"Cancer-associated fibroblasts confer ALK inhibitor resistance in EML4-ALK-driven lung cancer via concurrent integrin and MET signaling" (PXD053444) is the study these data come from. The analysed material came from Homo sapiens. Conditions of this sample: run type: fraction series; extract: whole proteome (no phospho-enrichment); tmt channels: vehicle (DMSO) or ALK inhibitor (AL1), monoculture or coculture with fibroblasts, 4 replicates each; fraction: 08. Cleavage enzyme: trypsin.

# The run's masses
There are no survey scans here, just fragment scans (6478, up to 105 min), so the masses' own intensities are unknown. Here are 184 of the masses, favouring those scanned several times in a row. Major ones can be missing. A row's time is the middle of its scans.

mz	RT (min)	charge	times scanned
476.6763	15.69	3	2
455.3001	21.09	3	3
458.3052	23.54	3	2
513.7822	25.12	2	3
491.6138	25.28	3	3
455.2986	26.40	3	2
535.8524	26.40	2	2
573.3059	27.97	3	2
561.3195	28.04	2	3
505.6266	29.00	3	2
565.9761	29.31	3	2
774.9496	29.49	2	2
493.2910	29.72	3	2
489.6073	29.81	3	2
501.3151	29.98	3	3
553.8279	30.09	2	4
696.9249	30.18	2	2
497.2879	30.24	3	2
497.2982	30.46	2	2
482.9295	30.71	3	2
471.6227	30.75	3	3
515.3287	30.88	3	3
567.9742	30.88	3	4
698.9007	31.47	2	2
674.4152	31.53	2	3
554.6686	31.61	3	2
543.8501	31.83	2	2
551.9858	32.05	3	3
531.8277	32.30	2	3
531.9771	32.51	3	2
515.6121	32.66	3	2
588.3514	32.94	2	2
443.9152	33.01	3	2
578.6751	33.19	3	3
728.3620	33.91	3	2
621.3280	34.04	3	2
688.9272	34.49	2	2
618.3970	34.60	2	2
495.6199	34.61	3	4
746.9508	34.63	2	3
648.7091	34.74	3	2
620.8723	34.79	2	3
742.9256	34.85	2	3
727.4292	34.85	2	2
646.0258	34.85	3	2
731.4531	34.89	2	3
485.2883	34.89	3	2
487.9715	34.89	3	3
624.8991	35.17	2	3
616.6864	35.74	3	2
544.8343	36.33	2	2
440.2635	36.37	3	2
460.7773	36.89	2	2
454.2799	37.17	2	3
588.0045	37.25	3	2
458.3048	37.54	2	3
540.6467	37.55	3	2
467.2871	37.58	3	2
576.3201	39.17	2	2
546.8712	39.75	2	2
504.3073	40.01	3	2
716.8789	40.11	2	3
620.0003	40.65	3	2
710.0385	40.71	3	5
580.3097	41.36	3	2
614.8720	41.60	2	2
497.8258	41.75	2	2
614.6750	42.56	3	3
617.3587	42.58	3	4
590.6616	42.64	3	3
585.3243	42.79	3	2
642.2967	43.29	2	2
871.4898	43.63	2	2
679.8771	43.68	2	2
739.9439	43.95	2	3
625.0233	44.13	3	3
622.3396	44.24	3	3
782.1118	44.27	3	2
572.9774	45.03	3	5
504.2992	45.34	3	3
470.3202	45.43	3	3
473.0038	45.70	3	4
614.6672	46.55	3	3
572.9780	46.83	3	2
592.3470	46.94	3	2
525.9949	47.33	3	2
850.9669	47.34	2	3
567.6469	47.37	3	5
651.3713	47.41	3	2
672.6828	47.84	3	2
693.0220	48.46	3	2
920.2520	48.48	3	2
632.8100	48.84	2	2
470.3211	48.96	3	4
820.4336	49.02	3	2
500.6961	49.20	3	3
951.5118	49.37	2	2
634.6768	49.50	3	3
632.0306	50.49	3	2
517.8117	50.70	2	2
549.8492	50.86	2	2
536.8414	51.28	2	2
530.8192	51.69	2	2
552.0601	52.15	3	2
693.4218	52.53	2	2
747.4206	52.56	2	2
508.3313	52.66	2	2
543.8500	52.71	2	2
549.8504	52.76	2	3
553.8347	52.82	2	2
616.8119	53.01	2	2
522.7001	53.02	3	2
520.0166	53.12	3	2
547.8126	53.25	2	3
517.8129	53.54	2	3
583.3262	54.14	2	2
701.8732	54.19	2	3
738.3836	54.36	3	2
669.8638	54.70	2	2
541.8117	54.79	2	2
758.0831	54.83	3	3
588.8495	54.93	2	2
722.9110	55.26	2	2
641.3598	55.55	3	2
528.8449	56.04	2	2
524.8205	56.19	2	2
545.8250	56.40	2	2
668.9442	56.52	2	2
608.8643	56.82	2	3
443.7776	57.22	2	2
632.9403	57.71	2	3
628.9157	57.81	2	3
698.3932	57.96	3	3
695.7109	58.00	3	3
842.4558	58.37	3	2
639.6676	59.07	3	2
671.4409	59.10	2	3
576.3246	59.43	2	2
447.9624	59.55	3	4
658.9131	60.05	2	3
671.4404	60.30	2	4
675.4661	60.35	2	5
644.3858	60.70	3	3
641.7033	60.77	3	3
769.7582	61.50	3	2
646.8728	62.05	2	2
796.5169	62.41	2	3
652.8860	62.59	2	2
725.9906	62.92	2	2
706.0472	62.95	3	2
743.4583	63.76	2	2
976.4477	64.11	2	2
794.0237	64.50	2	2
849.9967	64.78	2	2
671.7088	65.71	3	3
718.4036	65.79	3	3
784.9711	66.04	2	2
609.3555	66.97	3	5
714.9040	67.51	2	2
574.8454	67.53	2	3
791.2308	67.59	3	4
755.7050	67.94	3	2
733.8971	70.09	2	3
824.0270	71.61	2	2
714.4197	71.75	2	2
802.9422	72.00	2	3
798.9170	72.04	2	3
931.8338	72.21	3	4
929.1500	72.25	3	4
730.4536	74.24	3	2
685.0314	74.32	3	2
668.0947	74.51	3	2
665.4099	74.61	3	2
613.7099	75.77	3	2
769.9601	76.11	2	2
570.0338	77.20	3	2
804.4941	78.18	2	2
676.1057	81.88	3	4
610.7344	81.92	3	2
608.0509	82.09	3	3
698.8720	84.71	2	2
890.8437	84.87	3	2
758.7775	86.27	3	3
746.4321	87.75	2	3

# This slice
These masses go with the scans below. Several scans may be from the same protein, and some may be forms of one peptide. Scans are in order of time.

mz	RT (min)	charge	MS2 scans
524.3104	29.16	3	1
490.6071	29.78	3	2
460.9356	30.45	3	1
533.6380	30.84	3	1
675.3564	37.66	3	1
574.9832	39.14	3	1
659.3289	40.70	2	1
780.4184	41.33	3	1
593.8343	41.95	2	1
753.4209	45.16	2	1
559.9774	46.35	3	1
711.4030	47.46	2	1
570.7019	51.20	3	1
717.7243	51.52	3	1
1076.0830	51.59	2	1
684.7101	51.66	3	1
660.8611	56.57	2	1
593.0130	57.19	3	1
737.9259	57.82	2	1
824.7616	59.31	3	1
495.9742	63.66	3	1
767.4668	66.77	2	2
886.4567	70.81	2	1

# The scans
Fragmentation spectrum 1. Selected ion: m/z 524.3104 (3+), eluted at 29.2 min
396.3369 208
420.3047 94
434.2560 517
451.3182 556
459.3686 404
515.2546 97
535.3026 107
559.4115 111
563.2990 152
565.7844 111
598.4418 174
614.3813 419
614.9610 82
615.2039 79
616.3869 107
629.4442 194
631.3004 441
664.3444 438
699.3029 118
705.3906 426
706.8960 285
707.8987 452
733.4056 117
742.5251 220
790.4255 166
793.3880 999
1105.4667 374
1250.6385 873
Possible peptides: no confident match

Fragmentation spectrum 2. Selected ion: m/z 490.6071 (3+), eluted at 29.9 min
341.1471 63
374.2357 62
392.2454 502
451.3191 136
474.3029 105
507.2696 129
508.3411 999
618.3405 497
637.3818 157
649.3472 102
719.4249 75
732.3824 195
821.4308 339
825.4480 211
Possible peptides: {"[TMTpro]-SPENTEGK[TMTpro]": "high"}
From: High mobility group nucleosome-binding domain-containing protein 3 (HMGN3, Q15651)
Annotation: 451.3191 [y1+], 508.3411 [y2+], 637.3818 [y3+], 392.2454 [b1+], 618.3405 [b3+], 732.3824 [b4+], 341.1471 [internal PEN]

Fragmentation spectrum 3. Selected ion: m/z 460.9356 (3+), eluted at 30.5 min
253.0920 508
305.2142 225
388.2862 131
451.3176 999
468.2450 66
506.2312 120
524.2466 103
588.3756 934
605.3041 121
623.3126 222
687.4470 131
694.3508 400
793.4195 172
Possible peptides: {"HDGITVAVHK[TMTpro]": "high"}
From: Ragulator complex protein LAMTOR5 (LAMTOR5, O43504)
Annotation: 451.3176 [y1+], 588.3756 [y2+], 687.4470 [y3+], 253.0920 [b2+], 524.2466 [b5+], 623.3126 [b6+], 694.3508 [b7+], 793.4195 [b8+], 506.2312 [b5-H2O+], 605.3041 [b6-H2O+], 305.2142 [intact tag]

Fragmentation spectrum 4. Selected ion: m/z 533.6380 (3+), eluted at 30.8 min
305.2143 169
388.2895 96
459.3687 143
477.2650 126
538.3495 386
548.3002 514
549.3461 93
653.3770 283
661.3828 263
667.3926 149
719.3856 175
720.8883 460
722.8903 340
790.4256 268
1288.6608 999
Possible peptides: {"[TMTpro]-NELERDSK[TMTpro]": "high"}
From: Sorting nexin-12 (SNX12, Q9UMY4)
Annotation: 538.3495 [y2+], 653.3770 [y3+], 548.3002 [b2+], 661.3828 [b3+], 790.4256 [b4+], 305.2143 [intact tag]

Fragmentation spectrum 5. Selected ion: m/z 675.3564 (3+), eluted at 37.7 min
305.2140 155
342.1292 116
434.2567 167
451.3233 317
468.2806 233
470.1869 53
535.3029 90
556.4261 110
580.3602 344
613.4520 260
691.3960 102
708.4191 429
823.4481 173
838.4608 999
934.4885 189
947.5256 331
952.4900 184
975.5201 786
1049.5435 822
Possible peptides: {"[TMTpro]-YLQEHPEDQEK[TMTpro]": "high"}
From: Dedicator of cytokinesis protein 5 (DOCK5, Q9H7D0)
Annotation: 451.3233 [y1+], 580.3602 [y2+], 708.4191 [y3+], 823.4481 [y4+], 952.4900 [y5+], 1049.5435 [y6+], 468.2806 [b1+], 838.4608 [b4+], 975.5201 [b5+], 691.3960 [y3-NH3+], 934.4885 [y5-H2O+], 947.5256 [a5+], 342.1292 [internal PED], 470.1869 [internal PEDQ], 305.2140 [intact tag]

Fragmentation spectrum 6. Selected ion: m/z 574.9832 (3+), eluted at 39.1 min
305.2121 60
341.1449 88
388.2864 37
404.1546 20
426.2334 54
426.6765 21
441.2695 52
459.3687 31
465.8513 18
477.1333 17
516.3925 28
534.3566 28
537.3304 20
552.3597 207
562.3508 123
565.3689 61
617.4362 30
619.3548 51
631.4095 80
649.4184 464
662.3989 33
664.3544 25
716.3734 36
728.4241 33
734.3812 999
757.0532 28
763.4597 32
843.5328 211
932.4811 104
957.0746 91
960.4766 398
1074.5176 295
Possible peptides: {"VRYSLDPENPTK[TMTpro]": "fairly high"}
From: Large ribosomal subunit protein uL22 (RPL17, P18621)
Annotation: 649.4184 [y3+], 763.4597 [y4+], 619.3548 [b5+], 734.3812 [b6+], 960.4766 [b8+], 1074.5176 [b9+], 534.3566 [y2-H2O+], 631.4095 [y3-H2O+], 716.3734 [b6-H2O+], 932.4811 [a8+], 341.1449 [internal PEN], 305.2121 [intact tag]

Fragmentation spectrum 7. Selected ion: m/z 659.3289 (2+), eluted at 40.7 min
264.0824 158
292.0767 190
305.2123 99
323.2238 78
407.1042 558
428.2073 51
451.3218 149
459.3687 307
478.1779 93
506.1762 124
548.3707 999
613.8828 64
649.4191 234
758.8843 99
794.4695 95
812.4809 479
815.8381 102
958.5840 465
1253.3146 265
Possible peptides: {"C[Carbamidomethyl]MDVYTPK[TMTpro]": "high"}
From: Casein kinase II subunit beta (CSNK2B, P67870)
Annotation: 451.3218 [y1+], 548.3707 [y2+], 649.4191 [y3+], 812.4809 [y4+], 292.0767 [b2+], 407.1042 [b3+], 506.1762 [b4+], 794.4695 [y4-H2O+], 264.0824 [a2+], 478.1779 [a4+], 305.2123 [intact tag]

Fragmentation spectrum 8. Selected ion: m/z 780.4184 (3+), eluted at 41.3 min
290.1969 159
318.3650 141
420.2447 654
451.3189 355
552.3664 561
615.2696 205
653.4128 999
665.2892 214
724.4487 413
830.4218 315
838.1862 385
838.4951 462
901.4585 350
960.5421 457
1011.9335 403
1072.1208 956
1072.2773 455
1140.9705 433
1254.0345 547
Possible peptides: {"[TMTpro]-DPPSEANSIQSANATTK[TMTpro]": "high"}
From: RING1 and YY1-binding protein (RYBP, Q8N488)
Annotation: 451.3189 [y1+], 552.3664 [y2+], 653.4128 [y3+], 724.4487 [y4+], 838.4951 [y5+], 420.2447 [b1+], 830.4218 [b5+], 901.4585 [b6+]

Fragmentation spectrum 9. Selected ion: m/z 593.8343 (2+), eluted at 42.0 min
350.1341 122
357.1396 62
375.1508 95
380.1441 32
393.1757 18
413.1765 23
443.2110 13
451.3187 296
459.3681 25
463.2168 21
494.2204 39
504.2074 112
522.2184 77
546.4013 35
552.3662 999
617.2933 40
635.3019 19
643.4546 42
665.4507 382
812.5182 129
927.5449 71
Possible peptides: {"TASDFITK[TMTpro]": "high"}
From: Gelsolin (GSN, P06396)
Annotation: 451.3187 [y1+], 552.3662 [y2+], 665.4507 [y3+], 812.5182 [y4+], 927.5449 [y5+], 375.1508 [b4+], 522.2184 [b5+], 635.3019 [b6+], 357.1396 [b4-H2O+], 504.2074 [b5-H2O+], 617.2933 [b6-H2O+], 494.2204 [a5+], 350.1341 [internal SDF], 463.2168 [internal SDFI]

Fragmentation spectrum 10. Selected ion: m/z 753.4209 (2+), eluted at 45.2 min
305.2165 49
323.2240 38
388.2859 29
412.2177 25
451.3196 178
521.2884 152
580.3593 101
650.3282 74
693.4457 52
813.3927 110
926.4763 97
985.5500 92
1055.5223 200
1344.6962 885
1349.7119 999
Possible peptides: {"[TMTpro]-TDEYLEK[TMTpro]": "high"}
From: Sphingomyelin phosphodiesterase 4 (SMPD4, Q9NXE4)
Annotation: 451.3196 [y1+], 580.3593 [y2+], 693.4457 [y3+], 985.5500 [y5+], 521.2884 [b2+], 650.3282 [b3+], 813.3927 [b4+], 926.4763 [b5+], 1055.5223 [b6+], 305.2165 [intact tag]

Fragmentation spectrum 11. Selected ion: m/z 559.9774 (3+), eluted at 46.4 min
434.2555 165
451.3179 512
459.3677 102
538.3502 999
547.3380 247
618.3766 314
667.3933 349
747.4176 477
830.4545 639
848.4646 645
Possible peptides: {"[TMTpro]-ELAETYESK[TMTpro]": "high"}
From: Dedicator of cytokinesis protein 5 (DOCK5, Q9H7D0)
Annotation: 451.3179 [y1+], 538.3502 [y2+], 667.3933 [y3+], 830.4545 [y4+], 434.2555 [b1+], 547.3380 [b2+], 618.3766 [b3+], 747.4176 [b4+], 848.4646 [b5+]

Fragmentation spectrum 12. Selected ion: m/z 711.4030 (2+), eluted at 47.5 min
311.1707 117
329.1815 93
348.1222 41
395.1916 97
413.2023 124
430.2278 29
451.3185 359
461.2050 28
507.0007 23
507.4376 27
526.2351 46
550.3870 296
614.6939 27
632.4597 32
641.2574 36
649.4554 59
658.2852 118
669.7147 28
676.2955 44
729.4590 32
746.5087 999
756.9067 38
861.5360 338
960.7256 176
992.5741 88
Possible peptides: {"QSLTMDPVVK[TMTpro]": "high"}
From: Heat shock 70 kDa protein 4 (HSPA4, P34932)
Annotation: 451.3185 [y1+], 550.3870 [y2+], 649.4554 [y3+], 746.5087 [y4+], 861.5360 [y5+], 992.5741 [y6+], 329.1815 [b3+], 430.2278 [b4+], 676.2955 [b6+], 311.1707 [b3-H2O+], 413.2023 [b4-NH3+], 658.2852 [b6-H2O+], 348.1222 [internal TMD], 461.2050 [internal LTMD]

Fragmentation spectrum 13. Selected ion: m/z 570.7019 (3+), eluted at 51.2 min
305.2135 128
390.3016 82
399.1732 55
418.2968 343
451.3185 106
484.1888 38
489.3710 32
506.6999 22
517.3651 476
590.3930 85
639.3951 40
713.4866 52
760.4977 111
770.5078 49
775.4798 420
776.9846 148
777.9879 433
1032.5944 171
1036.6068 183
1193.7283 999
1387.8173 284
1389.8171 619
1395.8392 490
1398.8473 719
Possible peptides: {"[TMTpro]-LVPVGYGIRK[TMTpro]": "high"}
From: Elongation factor 1-delta (EEF1D, P29692)
Annotation: 451.3185 [y1+], 1193.7283 [y8+], 418.2968 [b1+], 517.3651 [b2+], 713.4866 [b4+], 770.5078 [b5+], 590.3930 [y2-NH3+], 760.4977 [y4-NH3+], 390.3016 [a1+], 489.3710 [a2+], 305.2135 [intact tag]

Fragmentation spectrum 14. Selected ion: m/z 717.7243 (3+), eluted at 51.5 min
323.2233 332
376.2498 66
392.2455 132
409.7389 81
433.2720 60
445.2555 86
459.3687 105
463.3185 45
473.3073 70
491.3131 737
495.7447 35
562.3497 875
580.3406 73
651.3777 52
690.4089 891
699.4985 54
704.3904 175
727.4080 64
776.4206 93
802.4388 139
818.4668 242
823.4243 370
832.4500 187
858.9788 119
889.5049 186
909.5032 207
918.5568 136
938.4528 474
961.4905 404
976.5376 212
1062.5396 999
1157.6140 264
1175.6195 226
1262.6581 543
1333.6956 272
Possible peptides: {"[TMTpro]-SVAQQASLTEQRLTVES": "high"}
From: Rap1 GTPase-GDP dissociation stimulator 1 (RAP1GDS1, P52306)
Annotation: 704.3904 [y6+], 832.4500 [y7+], 961.4905 [y8+], 1062.5396 [y9+], 1175.6195 [y10+], 1262.6581 [y11+], 1333.6956 [y12+], 392.2455 [b1+], 491.3131 [b2+], 562.3497 [b3+], 690.4089 [b4+], 818.4668 [b5+], 889.5049 [b6+], 976.5376 [b7+], 802.4388 [b12++], 858.9788 [b13++], 909.5032 [b14++], 1157.6140 [y10-H2O+], 473.3073 [b2-H2O+], 463.3185 [a2+]

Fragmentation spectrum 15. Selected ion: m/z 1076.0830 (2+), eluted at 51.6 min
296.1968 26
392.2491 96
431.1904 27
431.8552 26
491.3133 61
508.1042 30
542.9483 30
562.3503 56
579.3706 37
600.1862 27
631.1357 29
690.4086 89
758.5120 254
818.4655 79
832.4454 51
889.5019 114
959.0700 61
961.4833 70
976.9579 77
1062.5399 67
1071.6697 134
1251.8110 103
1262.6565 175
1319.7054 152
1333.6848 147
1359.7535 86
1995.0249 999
Same neutral mass as scan 14, in a different charge state and at about the same time. The peaks in common include scan 14's b4+, b5+, b6+, y7+, y8+, y9+, y11+ and y12+.
Possible peptides: {"[TMTpro]-SVAQQASLTEQRLTVES": "high"}
From: Rap1 GTPase-GDP dissociation stimulator 1 (RAP1GDS1, P52306)
Annotation: 832.4454 [y7+], 961.4833 [y8+], 1062.5399 [y9+], 1262.6565 [y11+], 1333.6848 [y12+], 392.2491 [b1+], 491.3133 [b2+], 562.3503 [b3+], 690.4086 [b4+], 818.4655 [b5+], 889.5019 [b6+], 1319.7054 [b10+]

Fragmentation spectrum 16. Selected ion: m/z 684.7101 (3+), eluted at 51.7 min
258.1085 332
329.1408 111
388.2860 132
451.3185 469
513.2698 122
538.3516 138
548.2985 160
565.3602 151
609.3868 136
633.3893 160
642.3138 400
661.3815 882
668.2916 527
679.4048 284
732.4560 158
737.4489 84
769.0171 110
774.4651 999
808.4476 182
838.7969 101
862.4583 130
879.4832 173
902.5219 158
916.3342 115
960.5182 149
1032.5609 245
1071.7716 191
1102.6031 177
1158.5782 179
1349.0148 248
Possible peptides: {"[TMTpro]-DQLIQEAAAENNK[TMTpro]": "high"}
From: Golgin subfamily B member 1 (GOLGB1, Q14789)
Annotation: 451.3185 [y1+], 565.3602 [y2+], 679.4048 [y3+], 808.4476 [y4+], 879.4832 [y5+], 548.2985 [b2+], 661.3815 [b3+], 774.4651 [b4+], 902.5219 [b5+], 1102.6031 [b7+], 862.4583 [y5-NH3+], 633.3893 [a3+], 258.1085 [internal QE]

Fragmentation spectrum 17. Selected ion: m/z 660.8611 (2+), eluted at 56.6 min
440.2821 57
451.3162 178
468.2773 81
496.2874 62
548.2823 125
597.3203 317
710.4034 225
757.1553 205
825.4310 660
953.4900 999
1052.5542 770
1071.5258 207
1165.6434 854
Possible peptides: {"[TMTpro]-YELDQVLH": "high"}
From: Inactive rhomboid protein 2 (RHBDF2, Q6PJF5)
Annotation: 496.2874 [y4+], 468.2773 [b1+], 597.3203 [b2+], 710.4034 [b3+], 825.4310 [b4+], 953.4900 [b5+], 1052.5542 [b6+], 1165.6434 [b7+], 440.2821 [a1+]

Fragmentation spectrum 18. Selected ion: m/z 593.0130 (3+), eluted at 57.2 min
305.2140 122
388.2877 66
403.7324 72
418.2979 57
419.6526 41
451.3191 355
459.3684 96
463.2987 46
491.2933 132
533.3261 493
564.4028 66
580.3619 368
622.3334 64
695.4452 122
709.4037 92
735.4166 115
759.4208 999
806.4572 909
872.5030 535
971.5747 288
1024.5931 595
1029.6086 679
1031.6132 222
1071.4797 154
Possible peptides: {"[TMTpro]-LDPEIVPEEK[TMTpro]": "high"}
From: mRNA cap guanine-N(7) methyltransferase (RNMT, O43148)
Annotation: 451.3191 [y1+], 580.3619 [y2+], 709.4037 [y3+], 806.4572 [y4+], 403.7324 [y4++], 418.2979 [b1+], 533.3261 [b2+], 759.4208 [b4+], 872.5030 [b5+], 971.5747 [b6+], 305.2140 [intact tag]

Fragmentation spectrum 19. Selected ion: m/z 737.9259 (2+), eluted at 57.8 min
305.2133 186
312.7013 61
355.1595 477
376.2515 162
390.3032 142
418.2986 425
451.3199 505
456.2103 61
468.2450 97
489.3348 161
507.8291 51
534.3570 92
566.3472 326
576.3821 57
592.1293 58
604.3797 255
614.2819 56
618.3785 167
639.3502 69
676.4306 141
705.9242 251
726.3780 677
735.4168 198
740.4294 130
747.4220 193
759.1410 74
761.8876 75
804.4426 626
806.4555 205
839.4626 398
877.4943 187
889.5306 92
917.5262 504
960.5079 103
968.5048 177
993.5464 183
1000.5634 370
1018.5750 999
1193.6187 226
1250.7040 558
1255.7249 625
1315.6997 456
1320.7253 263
Possible peptides: {"[TMTpro]-LWMAAM[Oxidation]K[TMTpro]": "high"}
From: Glutathione S-transferase omega-1 (GSTO1, P78417)
Annotation: 451.3199 [y1+], 740.4294 [y4+], 418.2986 [b1+], 604.3797 [b2+], 735.4168 [b3+], 806.4555 [b4+], 877.4943 [b5+], 534.3570 [y2-CH4SO+], 676.4306 [y4-CH4SO+], 993.5464 [y6-CH4SO+], 390.3032 [a1+], 576.3821 [a2+], 705.9242 [p-CH4SO++], 305.2133 [intact tag]

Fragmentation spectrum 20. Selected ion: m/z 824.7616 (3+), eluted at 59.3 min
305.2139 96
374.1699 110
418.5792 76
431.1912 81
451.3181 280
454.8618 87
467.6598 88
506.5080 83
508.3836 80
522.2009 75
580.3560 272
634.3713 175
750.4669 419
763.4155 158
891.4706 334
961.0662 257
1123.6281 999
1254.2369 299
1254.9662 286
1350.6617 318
Possible peptides: {"[TMTpro]-LTDEQGEGSQPFEGLEK[TMTpro]": "fairly high"}
From: Autophagy-related protein 2 homolog B (ATG2B, Q96BY7)
Annotation: 451.3181 [y1+], 580.3560 [y2+], 750.4669 [y4+], 1123.6281 [y7+], 634.3713 [b3+], 763.4155 [b4+], 891.4706 [b5+], 374.1699 [internal PFE], 431.1912 [internal PFEG], 305.2139 [intact tag]

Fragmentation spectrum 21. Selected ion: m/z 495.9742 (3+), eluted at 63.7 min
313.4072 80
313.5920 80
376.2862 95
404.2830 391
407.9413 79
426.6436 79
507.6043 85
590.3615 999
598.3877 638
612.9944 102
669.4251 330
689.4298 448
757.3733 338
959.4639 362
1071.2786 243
Possible peptides: {"[TMTpro]-VWVQAFK[TMTpro]": "high"}
From: Lysosome-associated membrane glycoprotein 1 (LAMP1, P11279)
Annotation: 598.3877 [y2+], 669.4251 [y3+], 404.2830 [b1+], 590.3615 [b2+], 689.4298 [b3+], 376.2862 [a1+]

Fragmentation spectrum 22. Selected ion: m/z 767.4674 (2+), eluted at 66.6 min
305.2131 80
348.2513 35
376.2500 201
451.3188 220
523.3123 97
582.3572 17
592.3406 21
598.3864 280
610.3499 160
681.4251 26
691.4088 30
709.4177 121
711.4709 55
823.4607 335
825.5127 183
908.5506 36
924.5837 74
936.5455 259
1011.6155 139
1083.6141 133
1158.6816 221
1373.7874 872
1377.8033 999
Possible peptides: {"[TMTpro]-AFSVNIFK[TMTpro]": "high"}
From: Lysosome-associated membrane glycoprotein 1 (LAMP1, P11279)
Annotation: 451.3188 [y1+], 598.3864 [y2+], 711.4709 [y3+], 825.5127 [y4+], 924.5837 [y5+], 1011.6155 [y6+], 1158.6816 [y7+], 376.2500 [b1+], 610.3499 [b3+], 709.4177 [b4+], 823.4607 [b5+], 936.5455 [b6+], 1083.6141 [b7+], 592.3406 [b3-H2O+], 691.4088 [b4-H2O+], 582.3572 [a3+], 681.4251 [a4+], 908.5506 [a6+], 305.2131 [intact tag]

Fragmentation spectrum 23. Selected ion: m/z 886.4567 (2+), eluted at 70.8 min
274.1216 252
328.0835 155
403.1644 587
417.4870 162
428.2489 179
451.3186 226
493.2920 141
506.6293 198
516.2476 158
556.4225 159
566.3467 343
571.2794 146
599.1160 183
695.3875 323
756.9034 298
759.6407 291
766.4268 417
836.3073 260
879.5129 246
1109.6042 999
Possible peptides: {"C[Carbamidomethyl]LELFTELAEDK[TMTpro]": "high"}
From: Heat shock protein HSP 90-alpha (HSP90AA1, P07900)
Annotation: 451.3186 [y1+], 566.3467 [y2+], 695.3875 [y3+], 766.4268 [y4+], 879.5129 [y5+], 1109.6042 [y7+], 274.1216 [b2+], 403.1644 [b3+], 516.2476 [b4+]

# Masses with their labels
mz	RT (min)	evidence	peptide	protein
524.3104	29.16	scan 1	no label	-
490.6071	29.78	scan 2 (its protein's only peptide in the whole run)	[TMTpro]-SPENTEGK[TMTpro]	HMGN3 (rests on one peptide)
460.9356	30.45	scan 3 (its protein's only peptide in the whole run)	HDGITVAVHK[TMTpro]	LAMTOR5 (rests on one peptide)
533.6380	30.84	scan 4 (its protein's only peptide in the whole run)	[TMTpro]-NELERDSK[TMTpro]	SNX12 (rests on one peptide)
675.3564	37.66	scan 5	[TMTpro]-YLQEHPEDQEK[TMTpro]	DOCK5
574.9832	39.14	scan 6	VRYSLDPENPTK[TMTpro]	RPL17
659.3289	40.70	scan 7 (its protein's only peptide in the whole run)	C[Carbamidomethyl]MDVYTPK[TMTpro]	CSNK2B (rests on one peptide)
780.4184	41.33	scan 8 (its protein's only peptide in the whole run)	[TMTpro]-DPPSEANSIQSANATTK[TMTpro]	RYBP (rests on one peptide)
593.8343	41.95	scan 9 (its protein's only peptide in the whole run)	TASDFITK[TMTpro]	GSN (rests on one peptide)
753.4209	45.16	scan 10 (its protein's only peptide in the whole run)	[TMTpro]-TDEYLEK[TMTpro]	SMPD4 (rests on one peptide)
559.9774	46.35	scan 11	[TMTpro]-ELAETYESK[TMTpro]	DOCK5
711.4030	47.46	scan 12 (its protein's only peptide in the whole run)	QSLTMDPVVK[TMTpro]	HSPA4 (rests on one peptide)
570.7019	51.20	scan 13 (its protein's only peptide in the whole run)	[TMTpro]-LVPVGYGIRK[TMTpro]	EEF1D (rests on one peptide)
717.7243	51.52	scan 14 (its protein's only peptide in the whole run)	[TMTpro]-SVAQQASLTEQRLTVES	RAP1GDS1 (rests on one peptide)
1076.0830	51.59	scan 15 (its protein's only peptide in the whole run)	[TMTpro]-SVAQQASLTEQRLTVES	RAP1GDS1 (rests on one peptide)
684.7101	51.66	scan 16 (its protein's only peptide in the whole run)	[TMTpro]-DQLIQEAAAENNK[TMTpro]	GOLGB1 (rests on one peptide)
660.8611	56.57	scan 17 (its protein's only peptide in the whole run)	[TMTpro]-YELDQVLH	RHBDF2 (rests on one peptide)
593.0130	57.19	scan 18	[TMTpro]-LDPEIVPEEK[TMTpro]	RNMT
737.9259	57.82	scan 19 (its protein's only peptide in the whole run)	[TMTpro]-LWMAAM[Oxidation]K[TMTpro]	GSTO1 (rests on one peptide)
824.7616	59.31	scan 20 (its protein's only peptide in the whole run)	[TMTpro]-LTDEQGEGSQPFEGLEK[TMTpro]	ATG2B (rests on one peptide)
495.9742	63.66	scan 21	[TMTpro]-VWVQAFK[TMTpro]	LAMP1
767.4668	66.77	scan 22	[TMTpro]-AFSVNIFK[TMTpro]	LAMP1
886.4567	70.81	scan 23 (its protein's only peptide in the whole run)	C[Carbamidomethyl]LELFTELAEDK[TMTpro]	HSP90AA1 (rests on one peptide)

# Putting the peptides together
- Scans 5 and 11: 2 peptides of Dedicator of cytokinesis protein 5 (DOCK5, Q9H7D0). These scans cover residues 1323-1331 and 1575-1585 of its 1870 residues.
- Scans 21 and 22: 2 peptides of Lysosome-associated membrane glycoprotein 1 (LAMP1, P11279). These scans cover residues 349-363 of its 417 residues.